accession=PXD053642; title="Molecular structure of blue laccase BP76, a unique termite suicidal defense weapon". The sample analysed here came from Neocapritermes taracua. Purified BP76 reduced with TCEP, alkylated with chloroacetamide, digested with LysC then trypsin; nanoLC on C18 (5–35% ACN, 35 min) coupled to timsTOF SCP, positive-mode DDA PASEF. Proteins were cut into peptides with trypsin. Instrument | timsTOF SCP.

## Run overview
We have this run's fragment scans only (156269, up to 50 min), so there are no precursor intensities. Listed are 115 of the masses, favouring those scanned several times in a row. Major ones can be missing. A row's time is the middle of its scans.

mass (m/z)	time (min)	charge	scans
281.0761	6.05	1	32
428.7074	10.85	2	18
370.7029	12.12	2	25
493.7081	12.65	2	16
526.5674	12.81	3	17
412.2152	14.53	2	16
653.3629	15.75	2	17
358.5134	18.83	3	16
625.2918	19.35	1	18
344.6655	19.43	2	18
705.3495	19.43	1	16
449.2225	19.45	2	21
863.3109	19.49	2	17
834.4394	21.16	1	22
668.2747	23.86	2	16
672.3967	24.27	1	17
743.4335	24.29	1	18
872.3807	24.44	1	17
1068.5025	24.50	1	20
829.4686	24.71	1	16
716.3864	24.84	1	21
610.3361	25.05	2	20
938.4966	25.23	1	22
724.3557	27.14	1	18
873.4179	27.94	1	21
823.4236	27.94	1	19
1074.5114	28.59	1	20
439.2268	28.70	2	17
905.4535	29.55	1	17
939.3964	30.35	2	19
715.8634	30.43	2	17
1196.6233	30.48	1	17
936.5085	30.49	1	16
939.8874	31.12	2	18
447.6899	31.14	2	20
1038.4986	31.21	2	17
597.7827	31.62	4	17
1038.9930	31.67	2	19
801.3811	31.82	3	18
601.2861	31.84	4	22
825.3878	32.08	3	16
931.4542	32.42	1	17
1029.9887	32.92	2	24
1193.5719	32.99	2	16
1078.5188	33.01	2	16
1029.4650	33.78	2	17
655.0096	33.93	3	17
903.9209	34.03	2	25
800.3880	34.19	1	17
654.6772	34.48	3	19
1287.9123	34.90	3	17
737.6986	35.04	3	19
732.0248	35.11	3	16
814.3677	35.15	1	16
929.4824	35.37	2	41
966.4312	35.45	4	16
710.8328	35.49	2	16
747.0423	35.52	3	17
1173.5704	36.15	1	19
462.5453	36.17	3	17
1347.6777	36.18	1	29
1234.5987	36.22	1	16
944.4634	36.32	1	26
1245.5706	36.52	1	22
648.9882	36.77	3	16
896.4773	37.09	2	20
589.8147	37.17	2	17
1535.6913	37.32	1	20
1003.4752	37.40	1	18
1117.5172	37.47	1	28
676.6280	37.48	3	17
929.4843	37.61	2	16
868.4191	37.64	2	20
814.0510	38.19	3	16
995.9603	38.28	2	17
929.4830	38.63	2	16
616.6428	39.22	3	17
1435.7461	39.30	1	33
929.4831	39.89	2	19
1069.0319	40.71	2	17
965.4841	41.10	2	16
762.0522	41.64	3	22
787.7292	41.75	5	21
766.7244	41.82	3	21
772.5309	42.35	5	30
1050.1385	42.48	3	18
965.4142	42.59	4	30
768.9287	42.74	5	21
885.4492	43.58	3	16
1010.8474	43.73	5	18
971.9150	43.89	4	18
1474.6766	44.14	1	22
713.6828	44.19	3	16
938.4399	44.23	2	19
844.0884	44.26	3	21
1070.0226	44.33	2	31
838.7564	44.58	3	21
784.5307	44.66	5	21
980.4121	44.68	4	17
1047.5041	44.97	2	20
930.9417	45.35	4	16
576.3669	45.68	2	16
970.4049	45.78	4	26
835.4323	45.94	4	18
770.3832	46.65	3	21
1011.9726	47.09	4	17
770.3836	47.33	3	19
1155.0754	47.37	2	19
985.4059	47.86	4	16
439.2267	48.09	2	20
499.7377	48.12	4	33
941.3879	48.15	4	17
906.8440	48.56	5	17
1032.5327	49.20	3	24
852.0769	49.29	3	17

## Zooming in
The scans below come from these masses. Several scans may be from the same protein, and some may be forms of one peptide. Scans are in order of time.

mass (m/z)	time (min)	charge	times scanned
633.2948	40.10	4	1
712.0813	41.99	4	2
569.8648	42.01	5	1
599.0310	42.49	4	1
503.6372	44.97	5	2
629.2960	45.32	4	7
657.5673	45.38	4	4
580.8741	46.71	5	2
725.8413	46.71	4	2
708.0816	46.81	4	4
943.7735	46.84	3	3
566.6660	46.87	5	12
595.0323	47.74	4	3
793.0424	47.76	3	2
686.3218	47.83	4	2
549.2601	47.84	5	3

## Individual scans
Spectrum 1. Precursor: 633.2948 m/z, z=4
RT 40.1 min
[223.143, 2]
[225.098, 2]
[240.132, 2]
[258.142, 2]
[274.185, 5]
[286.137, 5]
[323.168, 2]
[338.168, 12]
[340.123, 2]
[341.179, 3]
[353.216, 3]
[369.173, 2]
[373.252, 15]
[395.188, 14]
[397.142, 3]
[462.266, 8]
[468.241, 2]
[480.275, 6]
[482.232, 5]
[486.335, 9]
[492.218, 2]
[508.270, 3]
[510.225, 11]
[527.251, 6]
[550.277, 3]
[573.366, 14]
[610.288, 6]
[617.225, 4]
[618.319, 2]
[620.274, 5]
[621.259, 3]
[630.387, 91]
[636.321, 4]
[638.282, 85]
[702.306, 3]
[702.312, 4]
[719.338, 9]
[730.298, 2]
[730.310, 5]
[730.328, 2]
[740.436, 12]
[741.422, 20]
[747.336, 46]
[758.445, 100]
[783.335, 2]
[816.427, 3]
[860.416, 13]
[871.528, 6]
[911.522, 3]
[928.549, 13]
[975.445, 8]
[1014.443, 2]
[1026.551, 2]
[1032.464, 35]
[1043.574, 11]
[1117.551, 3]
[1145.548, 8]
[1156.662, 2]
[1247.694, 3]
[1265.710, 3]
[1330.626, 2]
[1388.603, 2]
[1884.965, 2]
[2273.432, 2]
Annotation: nothing assigned
Peptide candidates: unknown

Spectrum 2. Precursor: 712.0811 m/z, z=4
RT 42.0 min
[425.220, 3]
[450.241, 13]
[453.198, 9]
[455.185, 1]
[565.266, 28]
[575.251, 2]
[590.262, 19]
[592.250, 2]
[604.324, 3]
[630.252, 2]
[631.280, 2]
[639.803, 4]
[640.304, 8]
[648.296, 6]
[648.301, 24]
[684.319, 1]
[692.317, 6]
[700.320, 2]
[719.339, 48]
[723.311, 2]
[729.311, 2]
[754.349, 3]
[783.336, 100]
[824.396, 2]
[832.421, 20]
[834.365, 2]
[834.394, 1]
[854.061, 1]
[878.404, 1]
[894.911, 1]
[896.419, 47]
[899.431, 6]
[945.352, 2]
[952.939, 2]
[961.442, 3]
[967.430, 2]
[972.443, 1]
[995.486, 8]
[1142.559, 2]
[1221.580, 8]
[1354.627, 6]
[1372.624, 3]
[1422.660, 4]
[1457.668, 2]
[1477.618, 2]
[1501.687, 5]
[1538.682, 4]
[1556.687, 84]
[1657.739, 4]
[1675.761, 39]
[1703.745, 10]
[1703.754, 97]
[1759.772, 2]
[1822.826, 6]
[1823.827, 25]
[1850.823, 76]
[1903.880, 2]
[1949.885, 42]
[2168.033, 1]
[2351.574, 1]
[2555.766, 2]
Annotation:
ion	m/z
y3	450.24
y4	565.27
y6	783.34
y7	896.42
y8	995.49
y9	1142.56
b5	590.26
b10	1221.58
b11²⁺	639.80
b13	1556.69
b14	1703.75
b15	1850.82
b16	1949.89
y5-CH4SO	648.30
y6-CH4SO	719.34
y7-CH4SO	832.42
y7-H2O	878.40
b13-H2O	1538.68
a14	1675.76
a15	1822.83
Peptide candidates:
1. SDLHHPFHLHGYDFFVIAM[Oxidation]DQFR, 0.99

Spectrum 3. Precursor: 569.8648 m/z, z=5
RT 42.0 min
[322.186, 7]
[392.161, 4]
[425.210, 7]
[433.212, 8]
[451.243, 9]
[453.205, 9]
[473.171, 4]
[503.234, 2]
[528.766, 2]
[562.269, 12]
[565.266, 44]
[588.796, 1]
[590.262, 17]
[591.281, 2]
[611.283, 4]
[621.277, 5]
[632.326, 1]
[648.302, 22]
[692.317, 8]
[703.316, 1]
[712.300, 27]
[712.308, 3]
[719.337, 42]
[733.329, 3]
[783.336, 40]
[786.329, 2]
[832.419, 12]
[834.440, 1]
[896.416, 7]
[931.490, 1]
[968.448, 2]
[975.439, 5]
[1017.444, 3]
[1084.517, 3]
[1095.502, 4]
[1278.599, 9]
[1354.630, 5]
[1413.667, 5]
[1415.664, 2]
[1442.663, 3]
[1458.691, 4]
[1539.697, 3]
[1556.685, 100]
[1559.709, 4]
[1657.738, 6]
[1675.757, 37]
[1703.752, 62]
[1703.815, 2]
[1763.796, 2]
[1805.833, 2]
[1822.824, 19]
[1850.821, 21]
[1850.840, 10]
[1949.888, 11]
Same neutral mass as scan 2, in a different charge state and at about the same time. The peaks in common include that scan's b5, b13, b14, b15, b16, y4, y6 and y7.
Annotation:
ion	m/z
y2	322.19
y4	565.27
y5	712.30
y6	783.34
y7	896.42
b4	453.21
b5	590.26
b9	1084.52
b11	1278.60
b13	1556.69
b14	1703.75
b15	1850.82
b16	1949.89
b16²⁺	975.44
y3-NH3	433.21
y5-CH4SO	648.30
y6-CH4SO	719.34
y7-CH4SO	832.42
y8-CH4SO	931.49
a4	425.21
a5	562.27
a14	1675.76
a15	1822.82
int HGYD	473.17
int DLHH	503.23
int PFHLH	632.33
Peptide candidates:
1. SDLHHPFHLHGYDFFVIAM[Oxidation]DQFR, 0.99

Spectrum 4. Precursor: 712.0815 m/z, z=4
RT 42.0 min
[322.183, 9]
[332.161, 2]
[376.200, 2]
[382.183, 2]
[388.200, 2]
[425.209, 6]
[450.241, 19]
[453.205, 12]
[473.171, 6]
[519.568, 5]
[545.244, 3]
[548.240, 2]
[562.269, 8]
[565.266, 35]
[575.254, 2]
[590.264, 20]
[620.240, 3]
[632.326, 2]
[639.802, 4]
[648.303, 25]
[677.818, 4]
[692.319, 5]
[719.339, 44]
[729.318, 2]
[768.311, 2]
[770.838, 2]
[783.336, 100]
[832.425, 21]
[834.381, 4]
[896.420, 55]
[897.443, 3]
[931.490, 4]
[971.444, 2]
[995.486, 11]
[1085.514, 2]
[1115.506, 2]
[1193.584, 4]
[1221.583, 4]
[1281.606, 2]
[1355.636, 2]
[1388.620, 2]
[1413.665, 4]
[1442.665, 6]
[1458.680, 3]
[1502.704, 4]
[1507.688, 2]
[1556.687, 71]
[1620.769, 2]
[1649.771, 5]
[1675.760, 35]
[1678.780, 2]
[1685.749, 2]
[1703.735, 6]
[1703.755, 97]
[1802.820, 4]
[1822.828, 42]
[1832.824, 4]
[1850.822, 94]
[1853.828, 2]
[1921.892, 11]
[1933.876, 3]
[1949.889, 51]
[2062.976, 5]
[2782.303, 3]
The same precursor as scan 2 and at about the same time. The peaks in common include that scan's b14, b15, b16, y3, y4, y6, y7 and y8.
Annotation:
ion	m/z
y2	322.18
y3	450.24
y4	565.27
y6	783.34
y7	896.42
y8	995.49
b4	453.21
b5	590.26
b7	834.38
b8	971.44
b10	1221.58
b11²⁺	639.80
b13	1556.69
b13³⁺	519.57
b14	1703.76
b15	1850.82
b16	1949.89
b17	2062.98
y4-NH3	548.24
y5-CH4SO	648.30
y6-CH4SO	719.34
y7-CH4SO	832.43
y8-CH4SO	931.49
b14-H2O	1685.75
b15-H2O	1832.82
a4	425.21
a5	562.27
a10	1193.58
a14	1675.76
a15	1822.83
a16	1921.89
int IAM[Oxidation]	332.16
int HPF	382.18
int HGYD	473.17
int PFHLH	632.33
Peptide candidates:
1. SDLHHPFHLHGYDFFVIAM[Oxidation]DQFR, 0.99

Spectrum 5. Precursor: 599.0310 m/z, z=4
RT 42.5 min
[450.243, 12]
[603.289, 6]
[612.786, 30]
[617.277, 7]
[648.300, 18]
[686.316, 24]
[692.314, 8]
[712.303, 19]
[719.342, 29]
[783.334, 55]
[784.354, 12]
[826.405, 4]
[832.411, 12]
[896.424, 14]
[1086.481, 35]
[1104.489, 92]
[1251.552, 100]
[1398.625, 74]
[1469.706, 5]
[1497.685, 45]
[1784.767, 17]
Compared with scan 3, the neutral mass is about 452.19 Da lighter. Shared peaks include scan 3's y5, y6 and y7. Moved by the same mass: that scan's b11 to 826.41 (b7 here), b13 to 1104.49 (b9 here), b14 to 1251.55 (b10 here), b15 to 1398.63 (b11 here), b16 to 1497.69 (b12 here).
Annotation:
ion	m/z
y3	450.24
y5	712.30
y6	783.33
y7	896.42
y12²⁺	784.35
b7	826.41
b9	1104.49
b10	1251.55
b11	1398.63
b12	1497.69
y5-CH4SO	648.30
y6-CH4SO	719.34
b9-H2O	1086.48
b10-H2O²⁺	617.28
b14-H2O²⁺	832.41
a12	1469.71
Peptide candidates:
1. HPFHLHGYDFFVIAM[Oxidation]DQFR, 0.90

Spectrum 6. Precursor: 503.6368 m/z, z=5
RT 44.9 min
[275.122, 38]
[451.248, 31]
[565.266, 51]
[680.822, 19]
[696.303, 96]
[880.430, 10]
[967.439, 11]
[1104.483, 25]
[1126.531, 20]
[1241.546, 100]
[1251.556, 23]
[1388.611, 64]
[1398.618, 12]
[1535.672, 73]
Annotation:
ion	m/z
y4	565.27
y5	696.30
y7	880.43
b2	275.12
b9	1126.53
b10	1241.55
b11	1388.61
b12	1535.67
Peptide candidates:
1. HHPFHLHGYDFFVIAMDQFR, 0.90

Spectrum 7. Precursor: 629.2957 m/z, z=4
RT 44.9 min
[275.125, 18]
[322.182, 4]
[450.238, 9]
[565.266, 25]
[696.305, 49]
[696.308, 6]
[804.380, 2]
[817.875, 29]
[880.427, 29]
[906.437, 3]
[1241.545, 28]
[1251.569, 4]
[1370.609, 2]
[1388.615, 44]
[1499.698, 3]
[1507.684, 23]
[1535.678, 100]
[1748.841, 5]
The same neutral mass as scan 6, in a different charge state and at about the same time. Recurring here: scan 6's b2, b10, b11, b12, y4, y5 and y7.
Annotation:
ion	m/z
y2	322.18
y3	450.24
y4	565.27
y5	696.31
y7	880.43
b2	275.13
b7	906.44
b10	1241.55
b11	1388.62
b12	1535.68
b13²⁺	817.88
b11-H2O	1370.61
a12	1507.68
Peptide candidates:
1. HHPFHLHGYDFFVIAMDQFR, 0.99

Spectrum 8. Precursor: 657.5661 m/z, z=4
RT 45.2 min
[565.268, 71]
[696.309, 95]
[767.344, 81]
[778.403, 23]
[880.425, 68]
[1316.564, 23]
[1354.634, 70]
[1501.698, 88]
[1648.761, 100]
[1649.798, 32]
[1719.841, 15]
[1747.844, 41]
Against scan 7, the neutral mass is about 113.08 Da heavier. Shared peaks include that scan's y4, y5 and y7. Shifted by that mass: that scan's b10 to 1354.63 (b11 here), b11 to 1501.70 (b12 here), b12 to 1648.76 (b13 here).
Annotation:
ion	m/z
y4	565.27
y5	696.31
y6	767.34
y7	880.43
b11	1354.63
b12	1501.70
b13	1648.76
b14	1747.84
a14	1719.84
Peptide candidates:
1. LHHPFHLHGYDFFVIAMDQFR, 0.90

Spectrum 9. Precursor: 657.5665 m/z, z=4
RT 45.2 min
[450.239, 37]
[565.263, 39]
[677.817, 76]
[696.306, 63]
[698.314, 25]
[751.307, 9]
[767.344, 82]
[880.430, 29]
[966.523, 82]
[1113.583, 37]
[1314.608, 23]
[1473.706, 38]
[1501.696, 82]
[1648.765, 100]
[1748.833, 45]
The same precursor as scan 8 and at about the same time. Shared peaks include that scan's b12, b13, y4, y5, y6 and y7.
Annotation:
ion	m/z
y3	450.24
y4	565.26
y5	696.31
y6	767.34
y7	880.43
b11²⁺	677.82
b12	1501.70
b13	1648.77
a12	1473.71
Peptide candidates:
1. LHHPFHLHGYDFFVIAMDQFR, 0.90

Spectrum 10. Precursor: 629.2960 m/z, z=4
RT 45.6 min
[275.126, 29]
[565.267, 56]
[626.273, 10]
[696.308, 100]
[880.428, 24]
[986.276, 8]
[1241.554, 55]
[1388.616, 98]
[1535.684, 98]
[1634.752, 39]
Same precursor as scan 7. The peaks in common include scan 7's b2, b10, b11, b12, y4, y5 and y7.
Annotation:
ion	m/z
y4	565.27
y5	696.31
y7	880.43
b2	275.13
b10	1241.55
b11	1388.62
b12	1535.68
b13	1634.75
Peptide candidates:
1. HHPFHLHGYDFFVIAMDQFR, 0.90

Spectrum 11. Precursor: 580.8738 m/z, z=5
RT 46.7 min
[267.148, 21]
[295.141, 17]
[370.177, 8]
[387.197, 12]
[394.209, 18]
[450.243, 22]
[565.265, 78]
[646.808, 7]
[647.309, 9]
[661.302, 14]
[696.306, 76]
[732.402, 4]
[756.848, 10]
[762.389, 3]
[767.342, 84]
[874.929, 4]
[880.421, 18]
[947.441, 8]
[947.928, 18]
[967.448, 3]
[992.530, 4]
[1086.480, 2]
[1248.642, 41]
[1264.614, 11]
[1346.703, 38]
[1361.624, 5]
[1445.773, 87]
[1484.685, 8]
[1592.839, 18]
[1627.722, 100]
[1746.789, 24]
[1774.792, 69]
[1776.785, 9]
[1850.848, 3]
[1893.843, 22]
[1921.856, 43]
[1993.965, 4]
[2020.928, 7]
Relative to scan 9, this peptide measures about 273.10 Da heavier. Recurring here: scan 9's y3, y4, y5, y6 and y7. Moved by the same mass: scan 9's b12 to 1774.79 (b15 here), b13 to 1921.86 (b16 here).
Annotation:
ion	m/z
y3	450.24
y4	565.27
y5	696.31
y6	767.34
y7	880.42
b6	661.30
b11²⁺	646.81
b13²⁺	756.85
b14	1627.72
b15	1774.79
b16	1921.86
b17	2020.93
a15	1746.79
parent³⁺	967.45
int FF-CO	267.15
int FF	295.14
int FFV	394.21
b11²⁺+i	647.31
Peptide candidates:
1. ASDLHHPFHLHGYDFFVIAMDQFR, 0.90

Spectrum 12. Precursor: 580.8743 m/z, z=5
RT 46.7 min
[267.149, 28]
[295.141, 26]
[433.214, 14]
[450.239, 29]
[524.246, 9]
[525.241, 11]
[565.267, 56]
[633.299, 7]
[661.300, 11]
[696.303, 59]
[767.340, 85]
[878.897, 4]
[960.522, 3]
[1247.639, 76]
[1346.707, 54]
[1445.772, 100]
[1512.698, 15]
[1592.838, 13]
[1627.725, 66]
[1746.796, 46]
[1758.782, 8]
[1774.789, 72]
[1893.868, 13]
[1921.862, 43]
The same precursor as scan 11 and at about the same time. Recurring here: that scan's b6, b14, b15, b16, y3, y4, y5 and y6.
Annotation:
ion	m/z
y3	450.24
y4	565.27
y5	696.30
y6	767.34
b5	524.25
b6	661.30
b13	1512.70
b14	1627.73
b15	1774.79
b16	1921.86
y3-NH3	433.21
b15-H2O²⁺	878.90
a15	1746.80
a16	1893.87
int FF	295.14
Peptide candidates:
1. ASDLHHPFHLHGYDFFVIAMDQFR, 0.90

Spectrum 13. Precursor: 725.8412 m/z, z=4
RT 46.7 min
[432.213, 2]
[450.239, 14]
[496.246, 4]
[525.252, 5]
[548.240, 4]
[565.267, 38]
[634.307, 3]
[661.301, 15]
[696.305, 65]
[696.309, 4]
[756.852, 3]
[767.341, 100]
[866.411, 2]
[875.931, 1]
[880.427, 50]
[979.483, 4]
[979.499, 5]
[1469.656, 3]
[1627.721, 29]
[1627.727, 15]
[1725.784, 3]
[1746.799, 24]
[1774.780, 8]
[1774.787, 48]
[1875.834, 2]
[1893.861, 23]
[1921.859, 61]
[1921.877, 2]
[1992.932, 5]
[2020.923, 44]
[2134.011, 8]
The same neutral mass as scan 12, at another charge and at about the same time. The peaks in common include that scan's b6, b14, b15, b16, y3, y4, y5 and y6.
Annotation:
ion	m/z
y3	450.24
y4	565.27
y5	696.31
y6	767.34
y7	880.43
y8	979.50
b6	661.30
b13²⁺	756.85
b14	1627.73
b15	1774.79
b16	1921.88
b17	2020.92
b18	2134.01
y4-NH3	548.24
a15	1746.80
a16	1893.86
a17	1992.93
Peptide candidates:
1. ASDLHHPFHLHGYDFFVIAMDQFR, 0.90

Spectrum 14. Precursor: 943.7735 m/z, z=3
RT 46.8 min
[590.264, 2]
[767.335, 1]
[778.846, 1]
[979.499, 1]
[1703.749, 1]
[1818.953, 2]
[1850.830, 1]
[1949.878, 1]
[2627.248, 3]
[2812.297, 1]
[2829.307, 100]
Compared with scan 3, this peptide measures about 15.99 Da lighter. The peaks in common include scan 3's b5, b14, b15 and b16. Shifted by that mass: that scan's y6 to 767.34.
Annotation:
ion	m/z
y6	767.34
y8	979.50
y21	2627.25
b5	590.26
b13²⁺	778.85
b14	1703.75
b15	1850.83
b16	1949.88
parent	2829.31
Peptide candidates:
1. SDLHHPFHLHGYDFFVIAMDQFR, 0.90

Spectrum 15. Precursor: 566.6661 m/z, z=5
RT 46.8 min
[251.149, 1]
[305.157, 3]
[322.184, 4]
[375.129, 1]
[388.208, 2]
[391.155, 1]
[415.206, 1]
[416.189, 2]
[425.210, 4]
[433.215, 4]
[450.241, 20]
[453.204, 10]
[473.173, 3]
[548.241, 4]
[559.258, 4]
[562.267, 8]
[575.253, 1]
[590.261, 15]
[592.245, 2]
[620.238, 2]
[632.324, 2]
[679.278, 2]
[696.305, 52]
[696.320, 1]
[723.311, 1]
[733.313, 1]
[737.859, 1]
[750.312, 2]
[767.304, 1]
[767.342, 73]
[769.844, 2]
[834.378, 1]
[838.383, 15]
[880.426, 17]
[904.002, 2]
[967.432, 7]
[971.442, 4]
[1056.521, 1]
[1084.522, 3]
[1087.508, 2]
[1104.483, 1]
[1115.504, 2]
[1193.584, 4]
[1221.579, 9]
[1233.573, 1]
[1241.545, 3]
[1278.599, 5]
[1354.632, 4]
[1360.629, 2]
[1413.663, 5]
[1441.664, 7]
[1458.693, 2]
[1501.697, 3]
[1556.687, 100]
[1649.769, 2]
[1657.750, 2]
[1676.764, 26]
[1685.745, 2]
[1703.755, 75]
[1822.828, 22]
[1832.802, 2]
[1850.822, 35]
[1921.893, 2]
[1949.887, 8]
The same neutral mass as scan 14, in a different charge state and at about the same time. The peaks in common include scan 14's b5, b14, b15, b16 and y6.
Annotation:
ion	m/z
y2	322.18
y3	450.24
y5	696.31
y6	767.34
y7	880.43
b4	453.20
b5	590.26
b7	834.38
b8	971.44
b9	1084.52
b10	1221.58
b11	1278.60
b12	1441.66
b13	1556.69
b14	1703.76
b15	1850.82
b16	1949.89
y2-NH3	305.16
y3-NH3	433.22
y4-NH3	548.24
y5-NH3	679.28
y6-NH3	750.31
b13-H2O²⁺	769.84
b14-H2O	1685.75
b15-H2O	1832.80
a4	425.21
a5	562.27
a9	1056.52
a10	1193.58
a12	1413.66
a15	1822.83
a16	1921.89
int LH	251.15
int MDQ	375.13
int LHH	388.21
int DQF	391.16
int HGYD	473.17
int PFHLH	632.32
Peptide candidates:
1. SDLHHPFHLHGYDFFVIAMDQFR, 0.99

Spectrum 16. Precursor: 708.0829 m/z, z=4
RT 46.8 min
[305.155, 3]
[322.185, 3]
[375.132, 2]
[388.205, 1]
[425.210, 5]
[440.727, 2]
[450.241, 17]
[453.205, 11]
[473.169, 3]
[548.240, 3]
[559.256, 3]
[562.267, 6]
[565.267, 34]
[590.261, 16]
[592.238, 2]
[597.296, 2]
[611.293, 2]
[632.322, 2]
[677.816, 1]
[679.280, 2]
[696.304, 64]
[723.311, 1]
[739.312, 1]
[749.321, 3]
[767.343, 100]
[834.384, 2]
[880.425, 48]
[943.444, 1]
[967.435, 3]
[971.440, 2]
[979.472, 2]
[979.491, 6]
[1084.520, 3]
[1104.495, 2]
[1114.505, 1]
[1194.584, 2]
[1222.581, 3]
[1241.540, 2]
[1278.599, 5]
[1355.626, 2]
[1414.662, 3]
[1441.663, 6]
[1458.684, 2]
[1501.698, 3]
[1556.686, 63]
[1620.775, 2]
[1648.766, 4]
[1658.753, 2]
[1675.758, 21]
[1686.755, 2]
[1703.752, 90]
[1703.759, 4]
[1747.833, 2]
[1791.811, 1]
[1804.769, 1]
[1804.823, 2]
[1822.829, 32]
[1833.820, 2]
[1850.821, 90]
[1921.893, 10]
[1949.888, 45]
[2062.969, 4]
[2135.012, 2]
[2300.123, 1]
The same neutral mass as scan 14, in a different charge state and at about the same time. Shared peaks include that scan's b5, b14, b15, b16, y6 and y8.
Annotation:
ion	m/z
y2	322.19
y3	450.24
y4	565.27
y5	696.30
y6	767.34
y7	880.43
y8	979.49
b4	453.21
b5	590.26
b7	834.38
b8	971.44
b9	1084.52
b10²⁺	611.29
b11	1278.60
b12	1441.66
b13	1556.69
b14	1703.76
b15	1850.82
b16	1949.89
b17	2062.97
y2-NH3	305.16
y4-NH3	548.24
y5-NH3	679.28
a4	425.21
a5	562.27
a8	943.44
a14	1675.76
a15	1822.83
a16	1921.89
int MDQ	375.13
int LHH	388.21
int PFHLH	632.32
Peptide candidates:
1. SDLHHPFHLHGYDFFVIAMDQFR, 0.99

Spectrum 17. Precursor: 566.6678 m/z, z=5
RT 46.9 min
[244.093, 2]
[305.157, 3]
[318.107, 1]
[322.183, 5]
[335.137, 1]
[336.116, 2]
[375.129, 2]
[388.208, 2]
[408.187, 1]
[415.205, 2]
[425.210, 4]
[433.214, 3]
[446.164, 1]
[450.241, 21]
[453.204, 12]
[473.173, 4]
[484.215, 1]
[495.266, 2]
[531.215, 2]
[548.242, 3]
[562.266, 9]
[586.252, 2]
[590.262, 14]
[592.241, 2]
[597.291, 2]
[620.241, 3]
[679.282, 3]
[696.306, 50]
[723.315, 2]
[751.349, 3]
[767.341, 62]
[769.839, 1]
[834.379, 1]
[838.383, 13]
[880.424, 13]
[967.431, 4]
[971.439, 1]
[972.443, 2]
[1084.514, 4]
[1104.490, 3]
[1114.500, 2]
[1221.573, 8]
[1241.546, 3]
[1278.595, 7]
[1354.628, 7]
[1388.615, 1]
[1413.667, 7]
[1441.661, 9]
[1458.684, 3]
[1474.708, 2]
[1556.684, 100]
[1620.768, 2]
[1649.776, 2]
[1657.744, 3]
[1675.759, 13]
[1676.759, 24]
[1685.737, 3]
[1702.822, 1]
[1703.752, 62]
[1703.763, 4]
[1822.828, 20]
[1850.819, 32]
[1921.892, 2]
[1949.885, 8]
Same neutral mass as scan 16, at another charge and at about the same time. Recurring here: scan 16's b14, b15, b16, y2, y3, y5, y6 and y7.
Annotation:
ion	m/z
y2	322.18
y3	450.24
y5	696.31
y6	767.34
y7	880.42
b4	453.20
b5	590.26
b7	834.38
b8	971.44
b9	1084.51
b10	1221.57
b11	1278.60
b12	1441.66
b13	1556.68
b14	1703.76
b15	1850.82
b16	1949.89
y2-NH3	305.16
y3-NH3	433.21
y4-NH3	548.24
y5-NH3	679.28
b13-H2O²⁺	769.84
b14-H2O	1685.74
a4	425.21
a5	562.27
a12	1413.67
a14	1675.76
a15	1822.83
a16	1921.89
int AMD	318.11
int GYD	336.12
int MDQ	375.13
int LHH	388.21
int AMDQ	446.16
int HGYD	473.17
int PFHL	495.27
a14+i	1676.76
Peptide candidates:
1. SDLHHPFHLHGYDFFVIAMDQFR, 0.99

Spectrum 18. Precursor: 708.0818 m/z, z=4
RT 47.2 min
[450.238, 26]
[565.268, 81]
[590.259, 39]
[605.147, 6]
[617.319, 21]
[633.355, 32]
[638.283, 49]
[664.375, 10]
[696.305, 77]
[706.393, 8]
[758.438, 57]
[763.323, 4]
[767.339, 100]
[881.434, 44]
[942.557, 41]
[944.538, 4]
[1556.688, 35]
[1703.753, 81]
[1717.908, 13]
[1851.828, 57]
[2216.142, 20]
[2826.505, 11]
The same neutral mass as scan 14, in a different charge state and at about the same time. Recurring here: scan 14's b5, b14 and y6.
Annotation:
ion	m/z
y3	450.24
y4	565.27
y5	696.31
y6	767.34
b5	590.26
b13	1556.69
b14	1703.75
Peptide candidates:
1. SDLHHPFHLHGYDFFVIAMDQFR, 0.90

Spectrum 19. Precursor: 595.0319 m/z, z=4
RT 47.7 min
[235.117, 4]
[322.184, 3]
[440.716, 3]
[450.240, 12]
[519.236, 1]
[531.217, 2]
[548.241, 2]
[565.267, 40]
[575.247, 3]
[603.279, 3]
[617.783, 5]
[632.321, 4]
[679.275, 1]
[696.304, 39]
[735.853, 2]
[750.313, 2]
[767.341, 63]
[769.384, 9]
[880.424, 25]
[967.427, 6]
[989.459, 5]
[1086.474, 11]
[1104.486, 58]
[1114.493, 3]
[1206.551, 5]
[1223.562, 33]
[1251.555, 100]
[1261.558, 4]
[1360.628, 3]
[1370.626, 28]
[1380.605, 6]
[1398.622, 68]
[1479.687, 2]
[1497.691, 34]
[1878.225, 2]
Compared with scan 5, the neutral mass is about 16.00 Da lighter. Recurring here: scan 5's b9, b10, b11, b12 and y3. Shifted by that mass: scan 5's y5 to 696.30, y6 to 767.34, y7 to 880.42.
Annotation:
ion	m/z
y2	322.18
y3	450.24
y4	565.27
y5	696.30
y6	767.34
y7	880.42
y7²⁺	440.72
b2	235.12
b4	519.24
b5	632.32
b6	769.38
b8	989.46
b9	1104.49
b10	1251.56
b11	1398.62
b12	1497.69
y4-NH3	548.24
y5-NH3	679.28
y6-NH3	750.31
y11-H2O	1370.63
b9-H2O	1086.47
b11-H2O	1380.61
b12-H2O	1479.69
a10	1223.56
Peptide candidates:
1. HPFHLHGYDFFVIAMDQFR, 0.99

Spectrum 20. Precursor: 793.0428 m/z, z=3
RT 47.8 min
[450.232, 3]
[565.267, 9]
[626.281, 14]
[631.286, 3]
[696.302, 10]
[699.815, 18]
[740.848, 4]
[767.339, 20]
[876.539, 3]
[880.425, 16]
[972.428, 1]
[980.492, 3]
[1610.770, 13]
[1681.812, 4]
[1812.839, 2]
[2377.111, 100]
The same neutral mass as scan 19, in a different charge state and at about the same time. The peaks in common include scan 19's y4, y5, y6 and y7.
Annotation:
ion	m/z
y4	565.27
y5	696.30
y6	767.34
y7	880.43
b10²⁺	626.28
b11²⁺	699.82
b13	1610.77
b14	1681.81
b15	1812.84
parent	2377.11
Peptide candidates:
1. HPFHLHGYDFFVIAMDQFR, 0.90

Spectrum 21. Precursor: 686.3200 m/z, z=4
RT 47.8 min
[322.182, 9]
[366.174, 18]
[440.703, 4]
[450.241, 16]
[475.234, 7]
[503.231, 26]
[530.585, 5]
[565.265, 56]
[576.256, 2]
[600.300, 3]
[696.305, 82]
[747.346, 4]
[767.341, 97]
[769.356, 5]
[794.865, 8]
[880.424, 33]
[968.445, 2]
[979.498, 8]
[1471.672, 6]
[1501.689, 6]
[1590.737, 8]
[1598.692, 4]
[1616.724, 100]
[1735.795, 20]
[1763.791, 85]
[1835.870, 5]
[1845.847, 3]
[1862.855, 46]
Compared with scan 15, the neutral mass is about 87.04 Da lighter. The peaks in common include scan 15's y2, y3, y5, y6 and y7. Shifted by that mass: scan 15's b7 to 747.35 (b6 here), b14 to 1616.72 (b13 here), b15 to 1763.79 (b14 here), b16 to 1862.86 (b15 here).
Annotation:
ion	m/z
y2	322.18
y3	450.24
y4	565.27
y5	696.31
y6	767.34
y7	880.42
y8	979.50
b3	366.17
b4	503.23
b6	747.35
b13	1616.72
b14	1763.79
b15	1862.86
y13-H2O	1590.74
b13-H2O	1598.69
a4	475.23
a14	1735.80
Peptide candidates:
1. DLHHPFHLHGYDFFVIAMDQFR, 0.99

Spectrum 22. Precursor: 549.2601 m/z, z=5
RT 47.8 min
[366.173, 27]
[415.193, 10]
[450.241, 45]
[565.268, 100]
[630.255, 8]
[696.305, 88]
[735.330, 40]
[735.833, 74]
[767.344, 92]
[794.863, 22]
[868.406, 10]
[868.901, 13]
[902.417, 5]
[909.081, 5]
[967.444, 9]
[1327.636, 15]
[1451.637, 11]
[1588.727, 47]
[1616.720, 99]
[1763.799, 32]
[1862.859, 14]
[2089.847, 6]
Same neutral mass as scan 21, at another charge and at about the same time. Recurring here: scan 21's b3, b13, b14, b15, y3, y4, y5 and y6.
Annotation:
ion	m/z
y3	450.24
y4	565.27
y5	696.31
y6	767.34
b3	366.17
b12²⁺	735.33
b13	1616.72
b14	1763.80
b15	1862.86
b12-H2O	1451.64
a13	1588.73
Peptide candidates:
1. DLHHPFHLHGYDFFVIAMDQFR, 0.90

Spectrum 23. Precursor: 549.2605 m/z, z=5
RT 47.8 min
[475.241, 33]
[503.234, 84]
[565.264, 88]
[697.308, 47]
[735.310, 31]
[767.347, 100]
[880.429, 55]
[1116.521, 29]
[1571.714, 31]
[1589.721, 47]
Same neutral mass as scan 21, in a different charge state and at about the same time. Shared peaks include that scan's b4, y4, y6 and y7.
Annotation:
ion	m/z
y4	565.26
y6	767.35
y7	880.43
b4	503.23
a4	475.24
Peptide candidates:
1. DLHHPFHLHGYDFFVIAMDQFR, 0.60
2. anything else, 0.40

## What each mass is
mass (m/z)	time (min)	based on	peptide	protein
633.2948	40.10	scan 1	unknown	-
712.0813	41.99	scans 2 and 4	SDLHHPFHLHGYDFFVIAM[Oxidation]DQFR	Laccase BP76 (A0A0S3AND7)
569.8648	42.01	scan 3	SDLHHPFHLHGYDFFVIAM[Oxidation]DQFR	Laccase BP76 (A0A0S3AND7)
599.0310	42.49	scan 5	HPFHLHGYDFFVIAM[Oxidation]DQFR	Laccase BP76 (A0A0S3AND7)
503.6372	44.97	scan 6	HHPFHLHGYDFFVIAMDQFR	Laccase BP76 (A0A0S3AND7)
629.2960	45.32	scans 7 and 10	HHPFHLHGYDFFVIAMDQFR	Laccase BP76 (A0A0S3AND7)
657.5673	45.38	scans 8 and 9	LHHPFHLHGYDFFVIAMDQFR	Laccase BP76 (A0A0S3AND7)
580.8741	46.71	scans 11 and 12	ASDLHHPFHLHGYDFFVIAMDQFR	Laccase BP76 (A0A0S3AND7)
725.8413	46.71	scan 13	ASDLHHPFHLHGYDFFVIAMDQFR	Laccase BP76 (A0A0S3AND7)
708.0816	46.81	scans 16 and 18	SDLHHPFHLHGYDFFVIAMDQFR	Laccase BP76 (A0A0S3AND7)
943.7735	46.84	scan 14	SDLHHPFHLHGYDFFVIAMDQFR	Laccase BP76 (A0A0S3AND7)
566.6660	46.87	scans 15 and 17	SDLHHPFHLHGYDFFVIAMDQFR	Laccase BP76 (A0A0S3AND7)
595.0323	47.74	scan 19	HPFHLHGYDFFVIAMDQFR	Laccase BP76 (A0A0S3AND7)
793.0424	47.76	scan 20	HPFHLHGYDFFVIAMDQFR	Laccase BP76 (A0A0S3AND7)
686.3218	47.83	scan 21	DLHHPFHLHGYDFFVIAMDQFR	Laccase BP76 (A0A0S3AND7)
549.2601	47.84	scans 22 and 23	DLHHPFHLHGYDFFVIAMDQFR	Laccase BP76 (A0A0S3AND7)

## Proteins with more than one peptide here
- Scans 2, 3, 4, 5, 6, 7, 8, 9, 10, 11, 12, 13, 14, 15, 16, 17, 18, 19, 20, 21 and 22: 6 peptides of Laccase BP76 (A0A0S3AND7, Neocapritermes taracua). These scans cover residues 538-561 of its 657 residues. Scan 23 may belong here too.